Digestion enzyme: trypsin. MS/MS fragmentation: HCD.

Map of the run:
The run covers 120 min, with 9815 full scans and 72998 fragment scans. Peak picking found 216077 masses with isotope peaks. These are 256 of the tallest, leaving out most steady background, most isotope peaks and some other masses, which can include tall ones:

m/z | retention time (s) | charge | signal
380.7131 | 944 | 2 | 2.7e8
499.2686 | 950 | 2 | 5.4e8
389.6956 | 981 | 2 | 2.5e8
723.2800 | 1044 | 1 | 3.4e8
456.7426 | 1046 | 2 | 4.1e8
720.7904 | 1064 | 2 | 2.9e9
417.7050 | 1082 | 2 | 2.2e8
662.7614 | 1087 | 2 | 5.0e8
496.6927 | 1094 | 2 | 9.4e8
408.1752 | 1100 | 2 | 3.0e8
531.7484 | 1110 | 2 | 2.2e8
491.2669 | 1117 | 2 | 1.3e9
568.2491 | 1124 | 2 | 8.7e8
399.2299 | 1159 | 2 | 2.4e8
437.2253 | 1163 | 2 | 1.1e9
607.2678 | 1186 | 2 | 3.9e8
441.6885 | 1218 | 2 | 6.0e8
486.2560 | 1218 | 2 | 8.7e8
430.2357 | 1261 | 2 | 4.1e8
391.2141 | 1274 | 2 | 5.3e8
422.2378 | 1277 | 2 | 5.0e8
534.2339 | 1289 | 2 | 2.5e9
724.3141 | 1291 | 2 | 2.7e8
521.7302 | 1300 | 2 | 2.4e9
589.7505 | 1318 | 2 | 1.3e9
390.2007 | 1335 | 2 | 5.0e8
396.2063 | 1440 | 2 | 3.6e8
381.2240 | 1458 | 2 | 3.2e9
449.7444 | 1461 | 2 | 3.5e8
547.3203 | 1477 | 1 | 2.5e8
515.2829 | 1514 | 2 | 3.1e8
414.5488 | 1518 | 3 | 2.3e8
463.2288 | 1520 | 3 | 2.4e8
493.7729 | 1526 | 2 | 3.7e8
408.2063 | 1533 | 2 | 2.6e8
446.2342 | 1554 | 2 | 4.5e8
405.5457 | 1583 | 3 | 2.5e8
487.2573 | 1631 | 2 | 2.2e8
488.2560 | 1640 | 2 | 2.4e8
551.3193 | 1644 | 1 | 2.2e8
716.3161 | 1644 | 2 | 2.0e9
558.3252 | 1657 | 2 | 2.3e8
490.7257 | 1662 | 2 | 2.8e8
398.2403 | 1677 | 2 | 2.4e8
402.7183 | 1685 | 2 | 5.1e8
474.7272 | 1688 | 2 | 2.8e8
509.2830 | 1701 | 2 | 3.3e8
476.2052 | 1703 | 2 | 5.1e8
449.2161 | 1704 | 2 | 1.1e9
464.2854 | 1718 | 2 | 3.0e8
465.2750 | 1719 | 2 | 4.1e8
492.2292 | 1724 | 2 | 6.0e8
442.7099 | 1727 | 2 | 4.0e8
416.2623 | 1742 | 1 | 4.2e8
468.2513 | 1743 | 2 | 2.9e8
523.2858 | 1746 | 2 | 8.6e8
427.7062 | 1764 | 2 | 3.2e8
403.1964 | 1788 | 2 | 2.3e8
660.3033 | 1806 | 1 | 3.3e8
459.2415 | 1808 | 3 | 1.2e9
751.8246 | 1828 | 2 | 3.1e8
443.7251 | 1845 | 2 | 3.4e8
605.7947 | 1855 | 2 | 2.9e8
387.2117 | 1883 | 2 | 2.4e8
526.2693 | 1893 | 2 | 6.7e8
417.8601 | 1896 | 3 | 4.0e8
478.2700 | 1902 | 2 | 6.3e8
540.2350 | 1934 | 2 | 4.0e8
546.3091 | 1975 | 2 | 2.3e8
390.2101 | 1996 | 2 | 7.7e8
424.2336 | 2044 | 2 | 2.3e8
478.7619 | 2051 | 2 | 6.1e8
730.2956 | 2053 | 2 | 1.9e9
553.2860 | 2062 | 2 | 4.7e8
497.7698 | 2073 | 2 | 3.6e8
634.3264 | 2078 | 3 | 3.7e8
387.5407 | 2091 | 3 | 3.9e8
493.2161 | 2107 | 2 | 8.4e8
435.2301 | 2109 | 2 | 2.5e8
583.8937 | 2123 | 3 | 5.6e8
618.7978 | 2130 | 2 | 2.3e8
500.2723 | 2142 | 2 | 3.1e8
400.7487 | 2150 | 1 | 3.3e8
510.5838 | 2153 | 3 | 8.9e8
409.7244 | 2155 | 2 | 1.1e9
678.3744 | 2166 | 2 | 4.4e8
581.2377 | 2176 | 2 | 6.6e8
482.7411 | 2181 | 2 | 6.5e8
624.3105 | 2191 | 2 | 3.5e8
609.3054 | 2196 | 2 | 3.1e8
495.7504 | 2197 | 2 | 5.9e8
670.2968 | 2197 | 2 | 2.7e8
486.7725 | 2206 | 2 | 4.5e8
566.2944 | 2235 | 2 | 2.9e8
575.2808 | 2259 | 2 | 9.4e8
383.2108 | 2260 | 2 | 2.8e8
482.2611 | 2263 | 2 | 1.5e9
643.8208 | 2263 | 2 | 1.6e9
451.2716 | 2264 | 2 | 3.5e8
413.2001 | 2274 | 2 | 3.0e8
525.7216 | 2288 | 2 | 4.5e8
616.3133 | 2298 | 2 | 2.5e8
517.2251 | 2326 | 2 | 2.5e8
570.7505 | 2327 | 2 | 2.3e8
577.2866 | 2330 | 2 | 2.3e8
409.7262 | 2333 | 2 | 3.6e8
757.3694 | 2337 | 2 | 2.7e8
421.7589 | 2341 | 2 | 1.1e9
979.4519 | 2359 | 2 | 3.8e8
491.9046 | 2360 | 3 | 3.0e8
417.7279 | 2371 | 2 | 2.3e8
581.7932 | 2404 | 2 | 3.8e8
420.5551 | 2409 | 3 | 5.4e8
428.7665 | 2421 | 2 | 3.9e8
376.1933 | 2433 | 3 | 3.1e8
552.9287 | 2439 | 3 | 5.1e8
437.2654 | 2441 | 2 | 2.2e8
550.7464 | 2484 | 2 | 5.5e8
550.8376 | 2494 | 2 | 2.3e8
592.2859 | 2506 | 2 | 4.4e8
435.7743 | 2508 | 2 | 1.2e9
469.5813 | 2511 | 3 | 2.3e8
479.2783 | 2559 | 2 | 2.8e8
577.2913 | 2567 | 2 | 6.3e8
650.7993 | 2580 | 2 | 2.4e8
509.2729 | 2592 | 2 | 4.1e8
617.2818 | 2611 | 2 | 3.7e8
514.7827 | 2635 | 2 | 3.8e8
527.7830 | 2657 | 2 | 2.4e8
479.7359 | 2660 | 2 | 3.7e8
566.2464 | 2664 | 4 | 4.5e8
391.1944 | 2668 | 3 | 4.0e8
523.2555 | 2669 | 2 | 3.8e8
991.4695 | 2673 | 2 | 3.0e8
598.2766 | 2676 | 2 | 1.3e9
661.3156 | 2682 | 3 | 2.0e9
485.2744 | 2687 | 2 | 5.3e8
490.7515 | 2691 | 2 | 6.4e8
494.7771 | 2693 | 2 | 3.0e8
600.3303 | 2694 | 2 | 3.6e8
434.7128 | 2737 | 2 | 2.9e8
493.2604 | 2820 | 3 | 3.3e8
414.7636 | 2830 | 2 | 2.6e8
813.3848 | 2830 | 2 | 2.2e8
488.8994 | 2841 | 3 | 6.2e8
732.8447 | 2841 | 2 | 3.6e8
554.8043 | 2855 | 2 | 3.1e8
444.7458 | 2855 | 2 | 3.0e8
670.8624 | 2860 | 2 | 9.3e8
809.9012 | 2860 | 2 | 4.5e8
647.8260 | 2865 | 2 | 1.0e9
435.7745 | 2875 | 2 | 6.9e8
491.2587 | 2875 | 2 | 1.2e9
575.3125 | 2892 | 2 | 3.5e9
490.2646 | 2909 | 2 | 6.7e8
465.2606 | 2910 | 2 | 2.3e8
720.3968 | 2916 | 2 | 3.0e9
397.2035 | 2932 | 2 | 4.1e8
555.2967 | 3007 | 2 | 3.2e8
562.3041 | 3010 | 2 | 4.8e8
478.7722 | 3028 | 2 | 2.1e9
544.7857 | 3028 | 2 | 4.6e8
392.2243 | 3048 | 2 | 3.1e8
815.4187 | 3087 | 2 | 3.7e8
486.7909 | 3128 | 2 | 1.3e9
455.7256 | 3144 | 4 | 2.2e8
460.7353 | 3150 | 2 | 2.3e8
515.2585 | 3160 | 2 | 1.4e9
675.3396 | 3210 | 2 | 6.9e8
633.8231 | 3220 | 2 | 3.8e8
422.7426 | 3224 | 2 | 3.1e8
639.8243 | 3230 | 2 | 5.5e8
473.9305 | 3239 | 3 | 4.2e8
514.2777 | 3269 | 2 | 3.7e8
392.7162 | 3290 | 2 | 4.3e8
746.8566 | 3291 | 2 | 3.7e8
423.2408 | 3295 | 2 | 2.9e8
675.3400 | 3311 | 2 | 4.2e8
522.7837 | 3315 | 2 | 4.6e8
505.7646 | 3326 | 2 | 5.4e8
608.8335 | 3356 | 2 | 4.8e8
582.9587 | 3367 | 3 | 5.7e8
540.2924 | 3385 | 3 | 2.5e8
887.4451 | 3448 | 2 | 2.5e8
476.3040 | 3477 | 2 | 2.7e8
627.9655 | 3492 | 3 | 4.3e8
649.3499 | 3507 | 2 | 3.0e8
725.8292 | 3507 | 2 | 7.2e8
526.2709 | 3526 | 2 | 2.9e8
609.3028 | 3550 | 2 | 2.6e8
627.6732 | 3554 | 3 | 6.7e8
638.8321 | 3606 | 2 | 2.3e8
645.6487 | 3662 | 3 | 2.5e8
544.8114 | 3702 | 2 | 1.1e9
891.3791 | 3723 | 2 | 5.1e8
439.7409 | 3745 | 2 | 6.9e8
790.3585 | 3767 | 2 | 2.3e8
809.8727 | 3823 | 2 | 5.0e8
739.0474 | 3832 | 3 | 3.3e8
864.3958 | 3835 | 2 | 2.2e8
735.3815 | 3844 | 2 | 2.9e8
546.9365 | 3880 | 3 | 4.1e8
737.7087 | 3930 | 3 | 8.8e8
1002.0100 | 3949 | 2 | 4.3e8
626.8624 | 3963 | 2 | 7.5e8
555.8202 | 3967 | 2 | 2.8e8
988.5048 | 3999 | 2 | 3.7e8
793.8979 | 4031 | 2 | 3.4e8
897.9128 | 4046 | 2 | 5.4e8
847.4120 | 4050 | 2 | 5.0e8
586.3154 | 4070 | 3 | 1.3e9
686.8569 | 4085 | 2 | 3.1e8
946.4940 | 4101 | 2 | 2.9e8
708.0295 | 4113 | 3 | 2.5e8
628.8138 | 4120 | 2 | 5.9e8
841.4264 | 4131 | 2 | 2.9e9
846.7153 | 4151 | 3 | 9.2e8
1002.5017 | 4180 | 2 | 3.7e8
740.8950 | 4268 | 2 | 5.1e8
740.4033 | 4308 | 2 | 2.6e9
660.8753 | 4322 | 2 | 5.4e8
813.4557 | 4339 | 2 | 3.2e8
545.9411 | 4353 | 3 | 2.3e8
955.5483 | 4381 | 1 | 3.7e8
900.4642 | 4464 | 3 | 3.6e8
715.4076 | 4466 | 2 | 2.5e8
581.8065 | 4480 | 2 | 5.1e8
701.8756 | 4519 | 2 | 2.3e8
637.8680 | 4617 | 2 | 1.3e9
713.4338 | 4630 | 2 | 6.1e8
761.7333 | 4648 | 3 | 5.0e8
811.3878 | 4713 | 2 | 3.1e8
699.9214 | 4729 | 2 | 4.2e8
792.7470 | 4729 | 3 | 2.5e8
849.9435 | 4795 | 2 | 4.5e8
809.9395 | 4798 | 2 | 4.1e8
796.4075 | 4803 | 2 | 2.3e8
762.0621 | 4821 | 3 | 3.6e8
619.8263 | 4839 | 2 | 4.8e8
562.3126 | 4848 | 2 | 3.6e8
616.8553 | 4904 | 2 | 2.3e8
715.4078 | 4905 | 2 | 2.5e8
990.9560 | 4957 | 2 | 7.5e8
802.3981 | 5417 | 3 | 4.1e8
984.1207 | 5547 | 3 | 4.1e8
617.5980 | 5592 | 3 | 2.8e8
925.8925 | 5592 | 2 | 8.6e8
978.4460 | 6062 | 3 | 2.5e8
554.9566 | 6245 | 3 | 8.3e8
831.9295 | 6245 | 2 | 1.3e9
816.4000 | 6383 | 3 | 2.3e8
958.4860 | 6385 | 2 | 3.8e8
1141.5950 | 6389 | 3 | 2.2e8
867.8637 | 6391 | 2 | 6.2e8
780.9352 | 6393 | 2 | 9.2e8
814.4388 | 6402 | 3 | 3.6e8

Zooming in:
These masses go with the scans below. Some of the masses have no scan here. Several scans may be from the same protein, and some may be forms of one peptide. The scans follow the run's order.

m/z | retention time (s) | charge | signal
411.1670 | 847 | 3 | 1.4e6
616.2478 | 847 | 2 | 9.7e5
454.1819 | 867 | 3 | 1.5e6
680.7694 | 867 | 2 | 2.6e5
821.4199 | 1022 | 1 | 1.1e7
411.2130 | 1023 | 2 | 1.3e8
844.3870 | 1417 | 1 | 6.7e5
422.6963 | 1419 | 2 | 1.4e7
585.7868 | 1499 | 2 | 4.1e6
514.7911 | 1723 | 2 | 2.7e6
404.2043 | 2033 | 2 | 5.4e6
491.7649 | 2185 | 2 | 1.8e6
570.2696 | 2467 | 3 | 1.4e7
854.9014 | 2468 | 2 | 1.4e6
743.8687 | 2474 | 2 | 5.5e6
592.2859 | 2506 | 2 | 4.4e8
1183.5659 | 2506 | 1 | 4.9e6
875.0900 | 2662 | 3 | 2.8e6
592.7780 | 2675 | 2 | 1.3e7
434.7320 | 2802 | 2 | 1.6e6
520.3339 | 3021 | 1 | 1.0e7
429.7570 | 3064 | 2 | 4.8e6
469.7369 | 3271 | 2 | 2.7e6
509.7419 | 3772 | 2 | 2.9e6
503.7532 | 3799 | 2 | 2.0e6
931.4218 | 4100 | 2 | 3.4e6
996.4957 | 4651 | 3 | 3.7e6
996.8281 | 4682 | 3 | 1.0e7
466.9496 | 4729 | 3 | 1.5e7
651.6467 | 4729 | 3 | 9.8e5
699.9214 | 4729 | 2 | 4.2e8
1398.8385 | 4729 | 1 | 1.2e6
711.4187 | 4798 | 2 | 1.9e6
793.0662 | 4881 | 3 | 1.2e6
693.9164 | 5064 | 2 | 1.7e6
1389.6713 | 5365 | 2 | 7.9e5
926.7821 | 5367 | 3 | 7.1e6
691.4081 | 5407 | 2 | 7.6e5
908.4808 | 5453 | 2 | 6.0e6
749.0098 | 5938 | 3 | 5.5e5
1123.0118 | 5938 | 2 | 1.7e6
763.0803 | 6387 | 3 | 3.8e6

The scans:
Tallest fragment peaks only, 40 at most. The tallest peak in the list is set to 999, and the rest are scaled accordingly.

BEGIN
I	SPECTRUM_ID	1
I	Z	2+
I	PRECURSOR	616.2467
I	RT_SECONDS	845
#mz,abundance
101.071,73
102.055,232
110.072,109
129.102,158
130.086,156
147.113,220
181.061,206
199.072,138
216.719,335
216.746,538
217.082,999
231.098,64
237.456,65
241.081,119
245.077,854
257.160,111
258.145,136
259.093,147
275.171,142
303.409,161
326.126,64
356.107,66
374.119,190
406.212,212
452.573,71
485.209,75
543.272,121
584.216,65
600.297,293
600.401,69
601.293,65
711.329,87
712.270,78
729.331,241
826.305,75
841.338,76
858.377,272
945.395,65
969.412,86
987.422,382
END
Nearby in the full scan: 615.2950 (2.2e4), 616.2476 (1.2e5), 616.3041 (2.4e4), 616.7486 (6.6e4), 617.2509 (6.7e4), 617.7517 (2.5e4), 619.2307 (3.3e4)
Interpreted peaks:
147.11	y1
275.17	y2
406.21	y3
543.27	y4
600.30	y5
729.33	y6
858.38	y7
987.42	y8
245.08	b2
374.12	b3
129.10	y1-H2O
130.09	y1-NH3
257.16	y2-H2O
258.15	y2-NH3
711.33	y6-H2O
969.41	y8-H2O
485.21	y8-H2O++
356.11	b3-H2O
217.08	a2
231.10	internal EE-CO
241.08	internal EE-H2O
259.09	internal EE
326.13	internal GHM
101.07	imm Q
102.06	imm E
110.07	imm H
Best match: DEEEEGHMQK
Confidence: 90%

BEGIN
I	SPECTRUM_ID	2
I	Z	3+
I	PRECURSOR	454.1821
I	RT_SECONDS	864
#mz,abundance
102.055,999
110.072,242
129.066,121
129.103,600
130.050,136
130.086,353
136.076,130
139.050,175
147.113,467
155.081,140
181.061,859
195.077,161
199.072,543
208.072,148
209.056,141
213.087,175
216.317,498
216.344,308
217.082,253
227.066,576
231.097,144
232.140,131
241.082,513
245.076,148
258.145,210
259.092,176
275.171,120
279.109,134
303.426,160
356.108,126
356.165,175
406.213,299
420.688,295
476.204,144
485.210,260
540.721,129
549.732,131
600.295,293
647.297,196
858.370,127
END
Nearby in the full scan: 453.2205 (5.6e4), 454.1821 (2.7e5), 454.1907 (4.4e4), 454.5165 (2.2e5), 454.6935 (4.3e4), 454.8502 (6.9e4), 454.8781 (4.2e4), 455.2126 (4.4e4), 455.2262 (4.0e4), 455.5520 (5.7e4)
Compared with scan 1, this peptide measures about 129.05 Da heavier. Recurring here: scan 1's y1, y2, y3, y5 and y7.
Interpreted peaks:
147.11	y1
275.17	y2
406.21	y3
600.30	y5
858.37	y7
245.08	b2
129.10	y1-H2O
130.09	y1-NH3
258.15	y2-NH3
356.17	y6-H2O++
420.69	y7-H2O++
485.21	y8-H2O++
549.73	y9-H2O++
227.07	b2-H2O
356.11	b3-H2O
102.06	a1
217.08	a2
231.10	internal EE-CO
241.08	internal EE-H2O
259.09	internal EE
110.07	imm H
Best match: EDEEEEGHMQK
Confidence: 99%

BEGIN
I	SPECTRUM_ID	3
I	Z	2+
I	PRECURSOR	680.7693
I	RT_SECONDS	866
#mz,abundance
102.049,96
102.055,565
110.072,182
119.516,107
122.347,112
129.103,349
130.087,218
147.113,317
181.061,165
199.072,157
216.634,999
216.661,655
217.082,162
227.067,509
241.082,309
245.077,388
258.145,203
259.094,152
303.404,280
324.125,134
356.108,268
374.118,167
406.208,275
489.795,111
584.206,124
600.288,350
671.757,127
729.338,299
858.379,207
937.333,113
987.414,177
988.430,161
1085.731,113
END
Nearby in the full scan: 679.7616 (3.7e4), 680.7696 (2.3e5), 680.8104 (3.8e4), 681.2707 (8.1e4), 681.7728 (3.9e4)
The same neutral mass as scan 2, in a different charge state and at about the same time. Shared peaks include scan 2's b2, y1, y3, y5 and y7.
Interpreted peaks:
147.11	y1
406.21	y3
600.29	y5
729.34	y6
858.38	y7
987.41	y8
245.08	b2
374.12	b3
129.10	y1-H2O
130.09	y1-NH3
258.15	y2-NH3
227.07	b2-H2O
356.11	b3-H2O
937.33	b8-H2O
102.06	a1
217.08	a2
671.76	prec-H2O++
110.07	imm H
Best match: EDEEEEGHMQK
Confidence: 99%

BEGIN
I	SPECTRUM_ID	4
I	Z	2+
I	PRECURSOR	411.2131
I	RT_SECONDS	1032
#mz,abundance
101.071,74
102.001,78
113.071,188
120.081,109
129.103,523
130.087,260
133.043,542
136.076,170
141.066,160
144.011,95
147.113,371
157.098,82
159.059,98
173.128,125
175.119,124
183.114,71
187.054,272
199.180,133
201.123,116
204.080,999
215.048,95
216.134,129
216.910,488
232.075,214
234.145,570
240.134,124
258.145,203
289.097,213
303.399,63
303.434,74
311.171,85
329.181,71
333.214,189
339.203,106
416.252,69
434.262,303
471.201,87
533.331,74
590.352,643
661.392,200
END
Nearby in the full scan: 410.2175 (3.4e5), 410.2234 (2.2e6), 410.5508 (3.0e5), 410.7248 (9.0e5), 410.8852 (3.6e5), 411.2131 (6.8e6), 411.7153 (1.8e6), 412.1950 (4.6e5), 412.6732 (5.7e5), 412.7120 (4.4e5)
Interpreted peaks:
147.11	y1
234.15	y2
333.21	y3
434.26	y4
533.33	y5
590.35	y6
661.39	y7
232.08	b2
289.10	b3
129.10	y1-H2O
130.09	y1-NH3
216.13	y2-H2O
416.25	y4-H2O
471.20	b5-H2O
133.04	a1
204.08	a2
157.10	internal GV
173.13	internal VT-CO
183.11	internal VT-H2O
201.12	internal VT
240.13	internal GVT-H2O
258.15	internal GVT
329.18	internal AGVT
Best match: C(cam)AGVTVSK
Confidence: 99%

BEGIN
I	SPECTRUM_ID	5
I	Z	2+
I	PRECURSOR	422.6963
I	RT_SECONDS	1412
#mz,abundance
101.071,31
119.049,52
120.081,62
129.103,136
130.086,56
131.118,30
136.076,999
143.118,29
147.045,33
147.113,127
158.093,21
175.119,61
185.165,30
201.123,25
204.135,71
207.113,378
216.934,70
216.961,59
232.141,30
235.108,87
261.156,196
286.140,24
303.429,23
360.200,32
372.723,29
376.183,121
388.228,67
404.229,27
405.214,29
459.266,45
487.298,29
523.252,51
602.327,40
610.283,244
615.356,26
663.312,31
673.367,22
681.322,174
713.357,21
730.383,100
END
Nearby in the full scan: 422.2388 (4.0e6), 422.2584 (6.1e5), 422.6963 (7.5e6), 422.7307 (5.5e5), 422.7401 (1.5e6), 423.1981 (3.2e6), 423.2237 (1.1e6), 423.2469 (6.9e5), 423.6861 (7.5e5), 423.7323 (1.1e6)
Interpreted peaks:
147.11	y1
204.14	y2
261.16	y3
376.18	y4
523.25	y5
610.28	y6
681.32	y7
235.11	b2
129.10	y1-H2O
130.09	y1-NH3
663.31	y7-H2O
207.11	a2
120.08	imm F
136.08	imm Y
Best match: YASFDGGK
Confidence: 99%

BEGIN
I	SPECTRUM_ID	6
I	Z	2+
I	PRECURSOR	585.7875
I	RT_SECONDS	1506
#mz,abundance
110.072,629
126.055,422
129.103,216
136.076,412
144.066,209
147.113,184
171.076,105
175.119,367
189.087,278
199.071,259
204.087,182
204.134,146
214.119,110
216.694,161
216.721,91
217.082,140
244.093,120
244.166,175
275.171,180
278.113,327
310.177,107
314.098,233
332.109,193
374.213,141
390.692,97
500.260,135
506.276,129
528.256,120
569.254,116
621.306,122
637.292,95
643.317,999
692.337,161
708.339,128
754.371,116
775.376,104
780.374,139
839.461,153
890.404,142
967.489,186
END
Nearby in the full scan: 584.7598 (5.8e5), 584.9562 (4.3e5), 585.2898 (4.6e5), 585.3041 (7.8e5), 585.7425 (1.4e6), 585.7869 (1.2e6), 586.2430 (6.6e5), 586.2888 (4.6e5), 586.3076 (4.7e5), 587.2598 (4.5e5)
Interpreted peaks:
175.12	y1
374.21	y3
643.32	y6
780.37	y7
390.69	y7++
278.11	b2
528.26	b4
500.26	a4
244.09	internal GDA
110.07	imm H
136.08	imm Y
Best match: YNLHPGDAQR
Confidence: 99%

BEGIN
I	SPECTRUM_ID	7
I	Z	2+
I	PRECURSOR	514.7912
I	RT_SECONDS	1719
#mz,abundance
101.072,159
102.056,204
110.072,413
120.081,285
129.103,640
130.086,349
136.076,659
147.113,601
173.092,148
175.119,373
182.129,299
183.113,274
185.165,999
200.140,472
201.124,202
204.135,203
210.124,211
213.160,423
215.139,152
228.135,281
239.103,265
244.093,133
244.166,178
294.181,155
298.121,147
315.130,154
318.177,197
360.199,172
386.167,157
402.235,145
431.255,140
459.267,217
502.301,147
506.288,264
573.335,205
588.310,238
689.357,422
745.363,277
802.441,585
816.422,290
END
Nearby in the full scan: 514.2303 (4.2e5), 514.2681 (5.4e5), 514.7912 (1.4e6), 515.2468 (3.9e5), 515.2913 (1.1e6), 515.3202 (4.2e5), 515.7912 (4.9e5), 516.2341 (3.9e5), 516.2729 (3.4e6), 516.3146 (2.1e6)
Interpreted peaks:
147.11	y1
204.14	y2
318.18	y3
502.30	y5
573.34	y6
816.42	y8
213.16	b2
129.10	y1-H2O
130.09	y1-NH3
185.17	a2
315.13	internal NEA
386.17	internal NEAA
102.06	imm E
Best match: VLNEAAINGK
Confidence: 99%

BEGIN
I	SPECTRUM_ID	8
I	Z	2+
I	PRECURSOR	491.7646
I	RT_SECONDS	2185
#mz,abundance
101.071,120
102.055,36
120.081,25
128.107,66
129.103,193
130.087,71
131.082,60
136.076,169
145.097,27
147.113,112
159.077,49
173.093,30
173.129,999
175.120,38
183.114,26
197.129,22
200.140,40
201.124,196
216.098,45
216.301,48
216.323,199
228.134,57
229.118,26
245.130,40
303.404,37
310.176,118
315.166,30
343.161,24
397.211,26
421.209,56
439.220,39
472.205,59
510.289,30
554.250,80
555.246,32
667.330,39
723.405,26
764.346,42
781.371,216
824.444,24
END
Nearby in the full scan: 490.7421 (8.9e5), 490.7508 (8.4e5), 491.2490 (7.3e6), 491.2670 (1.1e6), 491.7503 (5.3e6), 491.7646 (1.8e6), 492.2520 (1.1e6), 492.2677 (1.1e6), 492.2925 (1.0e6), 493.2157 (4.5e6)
Interpreted peaks:
147.11	y1
310.18	y2
397.21	y3
510.29	y4
723.41	y6
824.44	y7
159.08	b2
129.10	y1-H2O
130.09	y1-NH3
131.08	a2
136.08	imm Y
Best match: TGTNVLSYK
Confidence: 99%

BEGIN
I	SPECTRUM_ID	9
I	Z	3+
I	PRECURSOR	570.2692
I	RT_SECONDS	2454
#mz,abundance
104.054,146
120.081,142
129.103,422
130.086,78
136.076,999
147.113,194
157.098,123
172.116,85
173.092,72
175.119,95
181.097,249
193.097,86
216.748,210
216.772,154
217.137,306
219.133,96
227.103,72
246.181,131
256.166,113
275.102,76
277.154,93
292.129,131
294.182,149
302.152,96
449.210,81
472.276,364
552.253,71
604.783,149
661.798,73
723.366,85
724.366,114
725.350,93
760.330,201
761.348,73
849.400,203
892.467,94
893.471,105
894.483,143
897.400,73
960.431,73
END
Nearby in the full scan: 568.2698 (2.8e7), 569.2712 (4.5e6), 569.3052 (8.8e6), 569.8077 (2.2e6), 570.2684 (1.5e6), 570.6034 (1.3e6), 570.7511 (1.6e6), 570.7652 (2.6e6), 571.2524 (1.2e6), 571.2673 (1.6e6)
Interpreted peaks:
175.12	y1
181.10	y3++
760.33	y8
897.40	y9
449.21	y9++
604.78	y12++
661.80	y13++
157.10	b2
256.17	b3
129.10	a2
104.05	imm M
Best match: GVVMNPVDHPMGGGEGR
Confidence: 99%

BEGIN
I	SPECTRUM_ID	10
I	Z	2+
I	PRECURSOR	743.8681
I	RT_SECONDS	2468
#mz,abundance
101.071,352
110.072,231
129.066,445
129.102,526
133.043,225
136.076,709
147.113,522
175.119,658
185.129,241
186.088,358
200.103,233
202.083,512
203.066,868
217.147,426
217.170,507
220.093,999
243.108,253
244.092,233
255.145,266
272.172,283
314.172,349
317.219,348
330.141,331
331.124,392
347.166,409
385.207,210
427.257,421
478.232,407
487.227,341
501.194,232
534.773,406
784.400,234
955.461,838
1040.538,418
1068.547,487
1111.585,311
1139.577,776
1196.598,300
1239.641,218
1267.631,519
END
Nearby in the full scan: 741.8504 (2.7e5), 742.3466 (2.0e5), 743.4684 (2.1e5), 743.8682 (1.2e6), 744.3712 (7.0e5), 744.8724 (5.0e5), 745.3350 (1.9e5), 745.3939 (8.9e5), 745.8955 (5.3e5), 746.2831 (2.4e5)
Interpreted peaks:
220.09	y2
331.12	b3
487.23	b4
784.40	b7
955.46	b9
478.23	b9++
1068.55	b10
534.77	b10++
1139.58	b11
1196.60	b12
1267.63	b13
202.08	y2-H2O
203.07	y2-NH3
330.14	y4-H2O
1111.59	a11
1239.64	a13
101.07	internal AG-CO
129.07	internal AG
185.13	internal LA
186.09	internal AN
200.10	internal AGA
243.11	internal GAN
Best match: TNDRPSIGNLAGANS
Confidence: 99%

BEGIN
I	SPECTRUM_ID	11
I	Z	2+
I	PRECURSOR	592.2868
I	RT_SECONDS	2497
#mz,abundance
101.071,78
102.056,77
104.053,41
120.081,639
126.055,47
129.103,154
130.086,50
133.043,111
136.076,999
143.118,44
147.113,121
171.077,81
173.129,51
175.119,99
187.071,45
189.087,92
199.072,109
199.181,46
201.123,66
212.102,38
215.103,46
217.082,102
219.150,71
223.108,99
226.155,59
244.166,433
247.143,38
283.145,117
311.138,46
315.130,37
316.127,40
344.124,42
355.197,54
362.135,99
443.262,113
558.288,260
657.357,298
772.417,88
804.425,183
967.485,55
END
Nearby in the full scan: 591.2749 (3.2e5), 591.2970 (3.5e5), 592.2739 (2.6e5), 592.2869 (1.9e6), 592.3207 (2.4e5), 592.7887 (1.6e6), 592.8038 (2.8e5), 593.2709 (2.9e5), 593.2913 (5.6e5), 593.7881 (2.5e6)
Interpreted peaks:
147.11	y1
244.17	y2
443.26	y4
558.29	y5
657.36	y6
804.43	y7
967.49	y8
217.08	b2
129.10	y1-H2O
130.09	y1-NH3
226.16	y2-H2O
355.20	y3-NH3
199.07	b2-H2O
362.14	b3-H2O
102.06	a1
189.09	a2
187.07	internal DA
215.10	internal VD
219.15	internal FV-CO
247.14	internal FV
283.15	internal YF-CO
311.14	internal YF
315.13	internal DAQ
101.07	imm Q
120.08	imm F
136.08	imm Y
Best match: ESYFVDAQPK
Confidence: 99%

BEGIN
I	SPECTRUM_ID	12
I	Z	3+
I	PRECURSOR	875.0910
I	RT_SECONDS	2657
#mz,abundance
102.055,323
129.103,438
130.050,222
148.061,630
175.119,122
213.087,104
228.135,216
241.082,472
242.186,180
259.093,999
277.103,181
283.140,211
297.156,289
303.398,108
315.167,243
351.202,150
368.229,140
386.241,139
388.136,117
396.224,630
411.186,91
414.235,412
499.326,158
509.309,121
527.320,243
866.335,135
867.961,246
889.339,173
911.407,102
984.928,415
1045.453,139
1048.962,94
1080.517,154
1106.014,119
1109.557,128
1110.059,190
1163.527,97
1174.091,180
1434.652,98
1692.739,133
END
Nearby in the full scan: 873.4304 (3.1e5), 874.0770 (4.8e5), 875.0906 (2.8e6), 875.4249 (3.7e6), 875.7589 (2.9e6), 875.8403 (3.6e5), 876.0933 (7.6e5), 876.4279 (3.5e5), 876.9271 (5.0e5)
Interpreted peaks:
148.06	y1
277.10	y2
889.34	y7
1045.45	y8
984.93	y16++
1048.96	y17++
228.14	b3
315.17	b4
414.24	b5
527.32	b6
867.96	b16++
1109.56	b20++
1174.09	b21++
130.05	y1-H2O
259.09	y2-H2O
388.14	y3-H2O
297.16	b4-H2O
396.22	b5-H2O
509.31	b6-H2O
368.23	b8-NH3++
386.24	a5
499.33	a6
242.19	internal IK
411.19	internal PPTD
102.06	imm E
1110.06	b20++ isotope
Best match: GGLSVIKPPTDEQQQRPQEEEEE
Confidence: 90%

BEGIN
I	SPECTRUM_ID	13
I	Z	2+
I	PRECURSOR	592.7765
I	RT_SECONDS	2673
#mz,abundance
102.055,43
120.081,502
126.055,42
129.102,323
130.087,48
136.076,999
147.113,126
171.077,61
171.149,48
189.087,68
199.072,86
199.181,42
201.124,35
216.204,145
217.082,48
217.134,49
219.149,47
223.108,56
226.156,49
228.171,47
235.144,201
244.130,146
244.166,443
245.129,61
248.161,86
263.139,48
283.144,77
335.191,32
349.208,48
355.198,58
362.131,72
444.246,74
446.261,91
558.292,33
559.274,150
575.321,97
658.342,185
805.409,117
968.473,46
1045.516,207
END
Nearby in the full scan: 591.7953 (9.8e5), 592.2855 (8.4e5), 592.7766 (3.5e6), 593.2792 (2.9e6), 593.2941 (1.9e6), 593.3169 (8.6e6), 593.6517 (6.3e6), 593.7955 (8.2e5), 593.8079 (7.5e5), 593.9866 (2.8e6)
Against scan 11, the neutral mass is about 0.98 Da heavier. The peaks in common include that scan's b2, y1 and y2. Moved by the same mass: that scan's y4 to 444.25, y5 to 559.27, y6 to 658.34, y7 to 805.41, y8 to 968.47.
Interpreted peaks:
147.11	y1
244.17	y2
444.25	y4
559.27	y5
658.34	y6
805.41	y7
968.47	y8
217.08	b2
129.10	y1-H2O
130.09	y1-NH3
226.16	y2-H2O
355.20	y3-H2O
199.07	b2-H2O
362.13	b3-H2O
102.06	a1
189.09	a2
120.08	imm F
136.08	imm Y
Best match: ESYFVDAQ(deam)PK
Confidence: 98%

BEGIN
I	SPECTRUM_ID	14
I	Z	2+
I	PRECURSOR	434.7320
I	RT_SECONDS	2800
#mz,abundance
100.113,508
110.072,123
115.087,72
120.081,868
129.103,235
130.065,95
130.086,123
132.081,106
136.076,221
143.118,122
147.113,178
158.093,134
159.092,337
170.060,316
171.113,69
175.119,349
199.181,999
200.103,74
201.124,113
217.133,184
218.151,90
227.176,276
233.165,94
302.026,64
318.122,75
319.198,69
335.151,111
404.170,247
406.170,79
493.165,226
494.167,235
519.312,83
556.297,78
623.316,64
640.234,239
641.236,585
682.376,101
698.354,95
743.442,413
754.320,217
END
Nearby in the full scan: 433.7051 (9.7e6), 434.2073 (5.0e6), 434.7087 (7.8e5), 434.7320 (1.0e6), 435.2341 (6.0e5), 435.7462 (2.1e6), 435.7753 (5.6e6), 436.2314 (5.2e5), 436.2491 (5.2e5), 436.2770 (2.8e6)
Interpreted peaks:
147.11	y1
218.15	y2
319.20	y3
519.31	y5
682.38	y6
129.10	y1-H2O
130.09	y1-NH3
201.12	y2-NH3
136.08	imm Y
159.09	imm W
Best match: WYSLTAK
Confidence: 95%

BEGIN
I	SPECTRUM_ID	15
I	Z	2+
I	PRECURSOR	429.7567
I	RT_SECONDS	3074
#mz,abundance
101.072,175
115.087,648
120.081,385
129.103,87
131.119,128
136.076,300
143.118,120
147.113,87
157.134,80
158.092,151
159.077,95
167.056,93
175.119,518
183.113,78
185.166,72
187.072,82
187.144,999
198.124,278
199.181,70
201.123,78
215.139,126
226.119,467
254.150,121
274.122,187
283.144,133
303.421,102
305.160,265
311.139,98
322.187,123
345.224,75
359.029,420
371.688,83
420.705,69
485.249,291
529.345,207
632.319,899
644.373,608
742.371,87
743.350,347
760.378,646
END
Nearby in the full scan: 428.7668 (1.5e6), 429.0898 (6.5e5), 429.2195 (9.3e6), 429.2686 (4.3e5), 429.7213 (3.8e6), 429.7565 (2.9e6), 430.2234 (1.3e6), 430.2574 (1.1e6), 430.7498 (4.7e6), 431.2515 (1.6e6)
Interpreted peaks:
175.12	y1
345.22	y3
529.35	y5
644.37	y6
215.14	b2
158.09	y1-NH3
187.14	a2
Best match: TLDALGLR
Confidence: 85%
Other contenders: TIDQLLR (5%)

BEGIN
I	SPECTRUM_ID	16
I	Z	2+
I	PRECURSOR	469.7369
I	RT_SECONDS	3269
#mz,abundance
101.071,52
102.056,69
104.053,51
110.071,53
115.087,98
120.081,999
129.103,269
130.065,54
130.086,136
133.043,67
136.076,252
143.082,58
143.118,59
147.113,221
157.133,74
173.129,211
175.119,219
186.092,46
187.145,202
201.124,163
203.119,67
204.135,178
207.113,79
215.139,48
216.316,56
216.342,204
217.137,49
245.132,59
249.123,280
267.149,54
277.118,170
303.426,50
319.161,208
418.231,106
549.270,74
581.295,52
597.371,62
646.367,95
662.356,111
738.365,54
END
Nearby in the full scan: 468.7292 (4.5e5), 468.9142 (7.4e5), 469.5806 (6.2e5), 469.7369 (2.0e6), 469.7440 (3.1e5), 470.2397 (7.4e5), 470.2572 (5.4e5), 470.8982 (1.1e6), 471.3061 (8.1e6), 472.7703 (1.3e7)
Interpreted peaks:
147.11	y1
204.14	y2
319.16	y3
418.23	y4
549.27	y5
662.36	y6
277.12	b2
129.10	y1-H2O
130.09	y1-NH3
249.12	a2
217.14	internal LM-CO
245.13	internal LM
102.06	imm E
104.05	imm M
120.08	imm F
Best match: FELMVN(deam)GK
Confidence: 99%

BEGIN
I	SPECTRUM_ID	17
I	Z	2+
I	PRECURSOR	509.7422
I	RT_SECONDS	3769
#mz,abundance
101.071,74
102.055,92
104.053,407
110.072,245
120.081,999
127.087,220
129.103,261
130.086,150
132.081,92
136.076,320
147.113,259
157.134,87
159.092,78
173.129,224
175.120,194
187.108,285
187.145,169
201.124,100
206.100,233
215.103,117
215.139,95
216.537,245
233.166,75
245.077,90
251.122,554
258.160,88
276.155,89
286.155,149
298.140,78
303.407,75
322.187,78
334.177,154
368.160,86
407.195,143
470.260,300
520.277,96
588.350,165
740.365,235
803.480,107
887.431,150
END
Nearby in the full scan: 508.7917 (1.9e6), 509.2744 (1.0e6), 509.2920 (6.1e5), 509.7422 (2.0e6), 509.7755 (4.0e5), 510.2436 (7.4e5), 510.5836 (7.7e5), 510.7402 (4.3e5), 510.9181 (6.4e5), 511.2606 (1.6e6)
Interpreted peaks:
147.11	y1
276.16	y2
407.20	y3
520.28	y4
740.37	y6
887.43	y7
129.10	y1-H2O
130.09	y1-NH3
251.12	a2
334.18	internal GYL
368.16	internal FGY
102.06	imm E
104.05	imm M
120.08	imm F
136.08	imm Y
Best match: MFGYLMEK
Confidence: 99%

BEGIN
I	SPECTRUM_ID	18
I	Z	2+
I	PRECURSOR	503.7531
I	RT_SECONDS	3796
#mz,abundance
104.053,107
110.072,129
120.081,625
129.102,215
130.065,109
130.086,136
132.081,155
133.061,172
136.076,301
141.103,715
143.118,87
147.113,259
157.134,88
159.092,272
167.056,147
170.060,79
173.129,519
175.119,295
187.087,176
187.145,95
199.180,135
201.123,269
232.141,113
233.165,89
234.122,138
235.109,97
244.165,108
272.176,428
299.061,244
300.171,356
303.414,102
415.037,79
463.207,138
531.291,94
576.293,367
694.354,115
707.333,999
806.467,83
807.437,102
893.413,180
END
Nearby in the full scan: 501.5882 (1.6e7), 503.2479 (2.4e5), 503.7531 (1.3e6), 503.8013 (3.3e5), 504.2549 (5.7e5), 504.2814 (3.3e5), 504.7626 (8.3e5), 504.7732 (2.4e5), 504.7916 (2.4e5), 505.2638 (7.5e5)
Interpreted peaks:
175.12	y1
463.21	y3
576.29	y4
707.33	y5
893.41	y6
300.17	b2
272.18	a2
104.05	imm M
159.09	imm W
Best match: LWMLQC(cam)R
Confidence: 99%

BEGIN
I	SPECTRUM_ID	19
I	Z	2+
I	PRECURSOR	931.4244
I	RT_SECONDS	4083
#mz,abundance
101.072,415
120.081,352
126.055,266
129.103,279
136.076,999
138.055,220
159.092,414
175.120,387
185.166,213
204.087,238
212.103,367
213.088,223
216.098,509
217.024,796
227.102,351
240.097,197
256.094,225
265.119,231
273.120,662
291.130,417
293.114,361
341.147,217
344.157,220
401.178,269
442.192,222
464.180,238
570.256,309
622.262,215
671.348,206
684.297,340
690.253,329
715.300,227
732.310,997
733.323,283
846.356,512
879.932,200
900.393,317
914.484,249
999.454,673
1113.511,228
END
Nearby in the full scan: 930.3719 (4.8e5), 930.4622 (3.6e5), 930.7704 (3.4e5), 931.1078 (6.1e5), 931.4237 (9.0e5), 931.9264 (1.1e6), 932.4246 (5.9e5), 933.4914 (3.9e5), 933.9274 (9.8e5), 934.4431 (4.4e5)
Interpreted peaks:
291.13	y3
732.31	y7
846.36	y8
293.11	b2
464.18	b4
273.12	y3-H2O
401.18	y4-H2O
715.30	y7-NH3
690.25	b6-NH3
900.39	b8-NH3
999.45	b9-NH3
1113.51	b10-NH3
265.12	a2
212.10	internal NP
216.10	internal SQ
227.10	internal PE
341.15	internal NPE
344.16	internal SQQ
442.19	internal PESQ
570.26	internal PESQQ
101.07	imm Q
136.08	imm Y
159.09	imm W
Best match: YEGNWGPLVNPESQQGS
Confidence: 90%

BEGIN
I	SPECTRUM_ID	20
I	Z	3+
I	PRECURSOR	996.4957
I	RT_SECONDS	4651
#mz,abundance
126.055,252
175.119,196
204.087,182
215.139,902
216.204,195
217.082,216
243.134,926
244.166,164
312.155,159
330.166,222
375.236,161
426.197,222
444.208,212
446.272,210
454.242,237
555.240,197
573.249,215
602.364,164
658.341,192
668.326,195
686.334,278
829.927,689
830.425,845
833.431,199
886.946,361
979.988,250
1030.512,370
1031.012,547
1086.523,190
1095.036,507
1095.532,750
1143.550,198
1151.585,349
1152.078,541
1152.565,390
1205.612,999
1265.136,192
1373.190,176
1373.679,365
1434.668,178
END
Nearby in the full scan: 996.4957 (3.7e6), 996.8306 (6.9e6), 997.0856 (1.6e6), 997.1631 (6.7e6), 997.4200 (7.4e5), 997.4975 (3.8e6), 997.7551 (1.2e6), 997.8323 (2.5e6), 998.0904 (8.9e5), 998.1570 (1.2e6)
Interpreted peaks:
175.12	y1
375.24	y3
446.27	y4
602.36	y6
833.43	y8
1205.61	y11
829.93	y15++
886.95	y16++
979.99	y17++
1030.51	y18++
1095.04	y19++
1151.59	y20++
1265.14	y23++
1373.19	y25++
243.13	b2
330.17	b3
573.25	b6
686.33	b7
1086.52	y19-NH3++
312.16	b3-H2O
555.24	b6-H2O
668.33	b7-H2O
215.14	a2
658.34	a7
217.08	internal ES
454.24	internal PNNK
830.43	y15++ isotope
1031.01	y18++ isotope
1095.53	y19++ isotope
1152.08	y20++ isotope
Best match: IESEGGLIETWNPNNKPFQC(cam)AGVALSR
Confidence: 99%

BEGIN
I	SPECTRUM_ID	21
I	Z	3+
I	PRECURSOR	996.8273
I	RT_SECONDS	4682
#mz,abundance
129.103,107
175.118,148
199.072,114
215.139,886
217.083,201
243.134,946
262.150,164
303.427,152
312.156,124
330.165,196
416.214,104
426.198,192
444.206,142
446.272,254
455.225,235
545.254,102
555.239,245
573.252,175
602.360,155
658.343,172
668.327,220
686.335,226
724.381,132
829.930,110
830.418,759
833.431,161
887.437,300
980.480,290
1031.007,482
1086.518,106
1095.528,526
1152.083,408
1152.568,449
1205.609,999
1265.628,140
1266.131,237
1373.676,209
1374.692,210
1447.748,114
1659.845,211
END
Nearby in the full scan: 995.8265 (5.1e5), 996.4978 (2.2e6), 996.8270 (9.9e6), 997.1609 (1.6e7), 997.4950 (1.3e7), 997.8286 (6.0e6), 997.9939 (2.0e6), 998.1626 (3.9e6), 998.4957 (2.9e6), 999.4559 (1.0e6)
Relative to scan 20, this peptide measures about 0.99 Da heavier. Shared peaks include scan 20's b3, b6, b7, y1, y4, y6, y8 and y11. Moved by the same mass, divided by the ion's charge: that scan's y15++ to 830.42, y16++ to 887.44, y17++ to 980.48, y18++ to 1031.01, y19++ to 1095.53.
Interpreted peaks:
175.12	y1
262.15	y2
446.27	y4
602.36	y6
833.43	y8
1205.61	y11
1447.75	y13
724.38	y13++
830.42	y15++
887.44	y16++
980.48	y17++
1031.01	y18++
1095.53	y19++
1265.63	y23++
1373.68	y25++
243.13	b2
330.17	b3
573.25	b6
686.34	b7
1086.52	y19-H2O++
312.16	b3-H2O
555.24	b6-H2O
668.33	b7-H2O
215.14	a2
545.25	a6
658.34	a7
199.07	internal ES-H2O
217.08	internal ES
455.23	internal PN(deam)NK
1266.13	y23++ isotope
Best match: IESEGGLIETWNPN(deam)NKPFQC(cam)AGVALSR
Confidence: 95%

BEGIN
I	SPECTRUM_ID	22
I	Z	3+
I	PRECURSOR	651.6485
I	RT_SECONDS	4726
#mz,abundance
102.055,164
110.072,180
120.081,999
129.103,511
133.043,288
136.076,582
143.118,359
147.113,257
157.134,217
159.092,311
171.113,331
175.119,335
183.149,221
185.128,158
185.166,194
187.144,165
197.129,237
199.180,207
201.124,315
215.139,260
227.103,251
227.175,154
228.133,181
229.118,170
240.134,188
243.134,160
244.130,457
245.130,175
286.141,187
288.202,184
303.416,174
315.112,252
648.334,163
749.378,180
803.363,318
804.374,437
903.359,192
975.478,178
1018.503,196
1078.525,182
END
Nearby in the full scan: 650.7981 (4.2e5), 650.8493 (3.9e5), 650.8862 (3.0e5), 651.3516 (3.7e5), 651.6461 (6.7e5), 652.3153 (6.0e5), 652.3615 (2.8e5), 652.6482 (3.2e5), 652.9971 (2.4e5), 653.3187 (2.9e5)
Interpreted peaks:
244.13	y2
648.33	y5
749.38	y6
975.48	y8
227.10	y2-NH3
315.11	internal PGC(cam)
102.06	imm E
120.08	imm F
133.04	imm C(cam)
Best match: GAIGFAFPGC(cam)PETFEKPQ
Confidence: 60%
Other contenders: other (40%)

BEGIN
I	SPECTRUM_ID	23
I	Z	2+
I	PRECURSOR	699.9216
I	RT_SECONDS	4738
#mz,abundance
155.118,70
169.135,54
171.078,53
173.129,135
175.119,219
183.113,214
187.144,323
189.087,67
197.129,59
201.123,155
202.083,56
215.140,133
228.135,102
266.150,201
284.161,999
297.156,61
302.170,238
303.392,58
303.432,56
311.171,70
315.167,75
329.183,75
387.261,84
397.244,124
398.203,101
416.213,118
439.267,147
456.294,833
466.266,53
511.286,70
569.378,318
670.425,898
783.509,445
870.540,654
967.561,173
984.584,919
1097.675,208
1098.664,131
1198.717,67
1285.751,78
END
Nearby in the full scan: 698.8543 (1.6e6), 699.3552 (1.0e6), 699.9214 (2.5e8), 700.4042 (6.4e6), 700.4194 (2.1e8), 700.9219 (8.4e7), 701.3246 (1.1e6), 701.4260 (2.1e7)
Interpreted peaks:
175.12	y1
456.29	y4
569.38	y5
670.43	y6
783.51	y7
870.54	y8
984.58	y9
1097.68	y10
1198.72	y11
1285.75	y12
201.12	b2
302.17	b3
439.27	y4-NH3
967.56	y9-NH3
183.11	b2-H2O
284.16	b3-H2O
397.24	b4-H2O
511.29	b5-H2O
173.13	a2
171.08	internal ST-H2O
187.14	internal TL-CO
189.09	internal ST
197.13	internal TL-H2O
202.08	internal NS
215.14	internal TL
228.14	internal LN
297.16	internal LNS-H2O
311.17	internal TLN-H2O
315.17	internal LNS
329.18	internal TLN
416.21	internal STLN
Best match: ISTLNSLTLPALR
Confidence: 99%

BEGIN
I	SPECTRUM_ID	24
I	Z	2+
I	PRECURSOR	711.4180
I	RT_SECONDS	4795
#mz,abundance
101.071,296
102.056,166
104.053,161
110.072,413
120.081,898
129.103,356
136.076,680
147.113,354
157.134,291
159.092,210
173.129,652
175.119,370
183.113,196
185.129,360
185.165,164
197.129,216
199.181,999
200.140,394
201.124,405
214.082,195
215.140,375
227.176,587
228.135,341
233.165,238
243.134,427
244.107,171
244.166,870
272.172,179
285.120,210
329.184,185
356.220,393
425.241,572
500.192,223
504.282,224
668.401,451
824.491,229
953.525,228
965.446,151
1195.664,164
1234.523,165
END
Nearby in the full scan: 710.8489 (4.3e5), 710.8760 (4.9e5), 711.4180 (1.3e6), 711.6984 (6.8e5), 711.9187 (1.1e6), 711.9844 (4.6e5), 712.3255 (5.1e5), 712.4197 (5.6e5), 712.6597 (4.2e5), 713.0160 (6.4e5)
Interpreted peaks:
147.11	y1
244.17	y2
668.40	y6
824.49	y8
953.53	y9
1195.66	y11
227.18	b2
356.22	b3
129.10	y1-H2O
199.18	a2
425.24	internal PVLD
102.06	imm E
Best match: IIELEGVPVLDPK
Confidence: 99%

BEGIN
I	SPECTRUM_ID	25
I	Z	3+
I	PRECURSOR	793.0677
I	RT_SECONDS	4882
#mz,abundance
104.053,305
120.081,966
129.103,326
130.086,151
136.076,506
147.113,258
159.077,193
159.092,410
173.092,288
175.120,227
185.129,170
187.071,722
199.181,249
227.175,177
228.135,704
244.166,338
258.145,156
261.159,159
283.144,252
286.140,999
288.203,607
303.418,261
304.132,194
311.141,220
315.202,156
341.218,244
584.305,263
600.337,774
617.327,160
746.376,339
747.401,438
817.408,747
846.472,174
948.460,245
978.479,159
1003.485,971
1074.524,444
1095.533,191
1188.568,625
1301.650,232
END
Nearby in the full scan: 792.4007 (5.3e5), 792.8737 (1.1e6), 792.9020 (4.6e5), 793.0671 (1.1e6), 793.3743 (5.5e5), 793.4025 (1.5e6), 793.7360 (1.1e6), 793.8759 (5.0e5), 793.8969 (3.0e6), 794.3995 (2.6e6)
Interpreted peaks: no assignments
Best match: not identified

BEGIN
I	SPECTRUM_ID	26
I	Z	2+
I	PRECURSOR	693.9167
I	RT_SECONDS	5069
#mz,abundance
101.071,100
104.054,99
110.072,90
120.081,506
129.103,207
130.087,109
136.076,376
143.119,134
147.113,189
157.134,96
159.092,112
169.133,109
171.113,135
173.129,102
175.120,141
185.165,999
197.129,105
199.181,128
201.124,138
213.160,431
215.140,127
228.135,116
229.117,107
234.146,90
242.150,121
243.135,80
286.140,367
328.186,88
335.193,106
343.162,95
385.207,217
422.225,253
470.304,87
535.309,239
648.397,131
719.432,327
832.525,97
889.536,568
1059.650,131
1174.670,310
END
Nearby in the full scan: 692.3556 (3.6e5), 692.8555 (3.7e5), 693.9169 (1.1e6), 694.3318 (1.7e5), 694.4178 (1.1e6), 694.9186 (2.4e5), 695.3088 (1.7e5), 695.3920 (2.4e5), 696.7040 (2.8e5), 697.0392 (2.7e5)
Interpreted peaks:
147.11	y1
234.15	y2
335.19	y3
422.23	y4
535.31	y5
648.40	y6
719.43	y7
889.54	y9
1059.65	y11
1174.67	y12
213.16	b2
328.19	b3
385.21	b4
129.10	y1-H2O
130.09	y1-NH3
185.17	a2
143.12	internal GL-CO
171.11	internal GL
173.13	internal IS-CO
201.12	internal IS
228.14	internal GLG
229.12	internal IN(deam)
242.15	internal GIA
286.14	internal IN(deam)G
343.16	internal N(deam)GLG
Best match: VIN(deam)GLGIAIISTSK
Confidence: 99%

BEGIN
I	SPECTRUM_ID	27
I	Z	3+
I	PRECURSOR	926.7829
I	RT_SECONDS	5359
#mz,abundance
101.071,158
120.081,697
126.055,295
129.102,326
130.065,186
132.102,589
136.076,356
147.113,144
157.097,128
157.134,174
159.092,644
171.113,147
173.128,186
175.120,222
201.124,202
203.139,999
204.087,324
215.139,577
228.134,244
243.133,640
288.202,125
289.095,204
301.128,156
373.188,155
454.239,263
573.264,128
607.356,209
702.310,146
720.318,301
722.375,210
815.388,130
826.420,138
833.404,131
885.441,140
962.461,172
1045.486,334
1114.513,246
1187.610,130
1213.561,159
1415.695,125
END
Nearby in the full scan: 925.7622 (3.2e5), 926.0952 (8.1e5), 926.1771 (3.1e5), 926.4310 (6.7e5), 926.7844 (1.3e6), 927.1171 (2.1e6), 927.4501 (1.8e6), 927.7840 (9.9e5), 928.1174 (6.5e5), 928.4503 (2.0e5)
Interpreted peaks:
132.10	y1
203.14	y2
1415.70	y13
243.13	b2
720.32	b7
833.40	b8
962.46	b9
702.31	b7-H2O
815.39	b8-H2O
1045.49	b10-H2O
215.14	a2
129.10	internal GV-CO
157.10	internal GV
171.11	internal VA
228.13	internal AGV
289.10	internal QC(cam)
301.13	internal WN
373.19	internal PFQ
454.24	internal PNNK
101.07	imm Q
120.08	imm F
159.09	imm W
Best match: IESEGGFIETWNPNNKPFQC(cam)AGVAL
Confidence: 90%

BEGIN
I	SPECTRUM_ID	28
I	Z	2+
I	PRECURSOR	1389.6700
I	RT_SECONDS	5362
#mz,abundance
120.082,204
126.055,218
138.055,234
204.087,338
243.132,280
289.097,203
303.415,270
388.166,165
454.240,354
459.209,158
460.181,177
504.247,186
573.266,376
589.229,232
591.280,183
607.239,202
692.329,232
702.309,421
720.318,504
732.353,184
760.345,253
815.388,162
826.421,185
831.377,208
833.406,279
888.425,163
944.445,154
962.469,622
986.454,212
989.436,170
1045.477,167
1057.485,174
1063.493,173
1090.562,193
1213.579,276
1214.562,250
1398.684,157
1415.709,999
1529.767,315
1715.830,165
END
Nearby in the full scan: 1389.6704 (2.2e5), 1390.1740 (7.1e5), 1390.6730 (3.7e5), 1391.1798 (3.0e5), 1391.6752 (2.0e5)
The same neutral mass as scan 27, at another charge and at about the same time. Shared peaks include scan 27's b2, b7, b8 and y13.
Interpreted peaks:
962.47	y9
1090.56	y10
1415.71	y13
1529.77	y14
1715.83	y15
243.13	b2
459.21	b4
720.32	b7
833.41	b8
1063.49	b10
1398.68	y13-NH3
702.31	b7-H2O
815.39	b8-H2O
944.45	b9-H2O
1045.48	b10-H2O
692.33	a7
289.10	internal QC(cam)
388.17	internal C(cam)AGV
454.24	internal PNNK
120.08	imm F
Best match: IESEGGFIETWNPNNKPFQC(cam)AGVAL
Confidence: 90%

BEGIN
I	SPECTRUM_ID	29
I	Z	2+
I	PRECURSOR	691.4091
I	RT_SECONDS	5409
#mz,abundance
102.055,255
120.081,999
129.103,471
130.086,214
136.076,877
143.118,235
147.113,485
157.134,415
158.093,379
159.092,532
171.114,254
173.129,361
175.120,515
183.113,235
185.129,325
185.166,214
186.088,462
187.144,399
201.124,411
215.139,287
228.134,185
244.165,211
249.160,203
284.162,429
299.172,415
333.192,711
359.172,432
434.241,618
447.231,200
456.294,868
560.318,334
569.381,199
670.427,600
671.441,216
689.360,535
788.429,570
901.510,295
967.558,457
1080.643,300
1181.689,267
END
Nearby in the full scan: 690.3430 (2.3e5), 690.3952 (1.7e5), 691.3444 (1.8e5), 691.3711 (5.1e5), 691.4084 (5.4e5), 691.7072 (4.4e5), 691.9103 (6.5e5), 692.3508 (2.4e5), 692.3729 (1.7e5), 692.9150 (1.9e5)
Compared with scan 23, this peptide measures about 17.03 Da lighter. Shared peaks include scan 23's b2, y1, y4, y5 and y6. Moved by the same mass: that scan's y9 to 967.56, y10 to 1080.64, y11 to 1181.69.
Interpreted peaks:
175.12	y1
456.29	y4
569.38	y5
670.43	y6
967.56	y9
1080.64	y10
1181.69	y11
201.12	b2
158.09	y1-NH3
183.11	b2-H2O
284.16	b3-H2O
173.13	a2
Best match: ISTLN(-nh3)SLTLPALR
Confidence: 70%
Other contenders: other (30%)

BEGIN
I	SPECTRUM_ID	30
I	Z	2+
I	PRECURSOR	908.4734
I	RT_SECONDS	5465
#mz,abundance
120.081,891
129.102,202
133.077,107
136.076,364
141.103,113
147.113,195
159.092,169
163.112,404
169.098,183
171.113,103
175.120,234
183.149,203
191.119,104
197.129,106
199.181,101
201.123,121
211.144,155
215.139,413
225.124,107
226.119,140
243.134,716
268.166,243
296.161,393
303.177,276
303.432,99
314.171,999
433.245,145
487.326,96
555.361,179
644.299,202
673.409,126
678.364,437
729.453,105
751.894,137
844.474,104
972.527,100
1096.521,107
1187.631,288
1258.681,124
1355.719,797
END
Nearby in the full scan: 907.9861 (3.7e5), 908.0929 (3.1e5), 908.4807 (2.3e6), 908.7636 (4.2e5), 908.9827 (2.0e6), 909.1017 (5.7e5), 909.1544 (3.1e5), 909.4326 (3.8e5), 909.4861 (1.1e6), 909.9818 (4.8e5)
Interpreted peaks:
147.11	y1
487.33	y4
729.45	y6
844.47	y7
972.53	y8
1187.63	y11
1258.68	y12
1355.72	y13
678.36	y13++
751.89	y14++
243.13	b2
314.17	b3
129.10	y1-H2O
225.12	b2-H2O
296.16	b3-H2O
215.14	a2
141.10	internal PA-CO
169.10	internal PA
226.12	internal PAG
120.08	imm F
Best match: ELAFPAGSAQDIENLIK
Confidence: 90%

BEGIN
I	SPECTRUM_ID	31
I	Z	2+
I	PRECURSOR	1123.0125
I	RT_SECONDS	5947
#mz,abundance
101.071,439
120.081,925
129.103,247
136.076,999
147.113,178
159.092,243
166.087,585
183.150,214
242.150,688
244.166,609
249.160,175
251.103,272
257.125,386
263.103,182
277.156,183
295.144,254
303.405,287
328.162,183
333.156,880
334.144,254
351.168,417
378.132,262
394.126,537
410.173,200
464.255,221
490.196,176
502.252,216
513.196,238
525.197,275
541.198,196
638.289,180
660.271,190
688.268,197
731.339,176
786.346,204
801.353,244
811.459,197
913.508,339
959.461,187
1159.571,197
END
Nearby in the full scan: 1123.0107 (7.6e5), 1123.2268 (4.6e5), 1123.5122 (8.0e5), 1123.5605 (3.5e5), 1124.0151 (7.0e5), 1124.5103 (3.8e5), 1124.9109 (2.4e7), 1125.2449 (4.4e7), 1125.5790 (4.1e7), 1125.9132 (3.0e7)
Interpreted peaks:
166.09	y1
351.17	y3
464.26	y4
394.13	b3
541.20	b4
688.27	b5
801.35	b6
334.14	y3-NH3
251.10	a2
660.27	a5
328.16	internal QAQ
378.13	internal DDF
410.17	internal DFF
101.07	imm Q
120.08	imm F
136.08	imm Y
Best match: YDDFFLSSTQAQQSYLQGF
Confidence: 90%

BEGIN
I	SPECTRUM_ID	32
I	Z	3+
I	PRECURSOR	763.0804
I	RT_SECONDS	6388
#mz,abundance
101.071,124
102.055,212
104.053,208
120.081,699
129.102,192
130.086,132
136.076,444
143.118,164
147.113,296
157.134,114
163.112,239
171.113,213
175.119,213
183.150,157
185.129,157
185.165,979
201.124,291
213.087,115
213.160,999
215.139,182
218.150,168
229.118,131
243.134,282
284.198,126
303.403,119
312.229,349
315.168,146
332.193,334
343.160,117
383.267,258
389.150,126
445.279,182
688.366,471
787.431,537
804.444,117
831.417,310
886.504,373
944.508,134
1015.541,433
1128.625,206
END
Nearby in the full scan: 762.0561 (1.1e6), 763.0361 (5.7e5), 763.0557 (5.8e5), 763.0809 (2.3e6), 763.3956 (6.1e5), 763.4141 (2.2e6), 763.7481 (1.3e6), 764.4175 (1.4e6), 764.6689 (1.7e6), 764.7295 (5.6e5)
Interpreted peaks:
147.11	y1
804.44	y7
389.15	b3
129.10	y1-H2O
130.09	y1-NH3
787.43	y7-NH3
101.07	imm Q
102.06	imm E
104.05	imm M
Best match: MQEIPGVVATETLISLEQSIK at M+1
Confidence: 40%
Other contenders: QLTAALSASQSLTPTDKRSSPK (10%); other (50%)

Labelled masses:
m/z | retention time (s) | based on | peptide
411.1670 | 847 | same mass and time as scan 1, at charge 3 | DEEEEGHMQK
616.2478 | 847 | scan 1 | DEEEEGHMQK
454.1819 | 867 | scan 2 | EDEEEEGHMQK
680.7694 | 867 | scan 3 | EDEEEEGHMQK
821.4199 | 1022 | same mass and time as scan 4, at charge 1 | C(cam)AGVTVSK
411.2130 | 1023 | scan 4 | C(cam)AGVTVSK
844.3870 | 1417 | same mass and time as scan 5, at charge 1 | YASFDGGK
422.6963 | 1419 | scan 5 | YASFDGGK
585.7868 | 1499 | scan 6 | YNLHPGDAQR
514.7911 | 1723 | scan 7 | VLNEAAINGK
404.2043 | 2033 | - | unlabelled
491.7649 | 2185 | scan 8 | TGTNVLSYK
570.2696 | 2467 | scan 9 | GVVMNPVDHPMGGGEGR
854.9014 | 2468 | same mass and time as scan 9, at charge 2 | GVVMNPVDHPMGGGEGR
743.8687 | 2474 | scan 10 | TNDRPSIGNLAGANS
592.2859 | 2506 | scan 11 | ESYFVDAQPK
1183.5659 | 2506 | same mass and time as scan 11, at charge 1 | ESYFVDAQPK
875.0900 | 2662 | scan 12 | GGLSVIKPPTDEQQQRPQEEEEE
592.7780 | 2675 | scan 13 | ESYFVDAQ(deam)PK
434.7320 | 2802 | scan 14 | WYSLTAK
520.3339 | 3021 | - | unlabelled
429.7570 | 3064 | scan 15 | TLDALGLR
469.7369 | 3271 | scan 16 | FELMVN(deam)GK
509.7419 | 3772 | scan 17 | MFGYLMEK
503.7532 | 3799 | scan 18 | LWMLQC(cam)R
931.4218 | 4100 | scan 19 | YEGNWGPLVNPESQQGS
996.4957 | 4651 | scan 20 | IESEGGLIETWNPNNKPFQC(cam)AGVALSR
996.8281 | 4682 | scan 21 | IESEGGLIETWNPN(deam)NKPFQC(cam)AGVALSR
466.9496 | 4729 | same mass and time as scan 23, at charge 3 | ISTLNSLTLPALR
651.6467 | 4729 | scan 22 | GAIGFAFPGC(cam)PETFEKPQ (uncertain)
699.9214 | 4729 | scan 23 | ISTLNSLTLPALR
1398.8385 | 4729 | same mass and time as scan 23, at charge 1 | ISTLNSLTLPALR
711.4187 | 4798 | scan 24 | IIELEGVPVLDPK
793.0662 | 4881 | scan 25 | unlabelled
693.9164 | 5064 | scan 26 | VIN(deam)GLGIAIISTSK
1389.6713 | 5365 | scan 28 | IESEGGFIETWNPNNKPFQC(cam)AGVAL
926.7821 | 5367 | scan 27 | IESEGGFIETWNPNNKPFQC(cam)AGVAL
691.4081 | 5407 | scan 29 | ISTLN(-nh3)SLTLPALR (uncertain)
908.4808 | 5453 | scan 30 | ELAFPAGSAQDIENLIK
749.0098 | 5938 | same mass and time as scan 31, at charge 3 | YDDFFLSSTQAQQSYLQGF
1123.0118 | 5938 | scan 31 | YDDFFLSSTQAQQSYLQGF
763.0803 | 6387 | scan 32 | MQEIPGVVATETLISLEQSIK at M+1 (only a guess)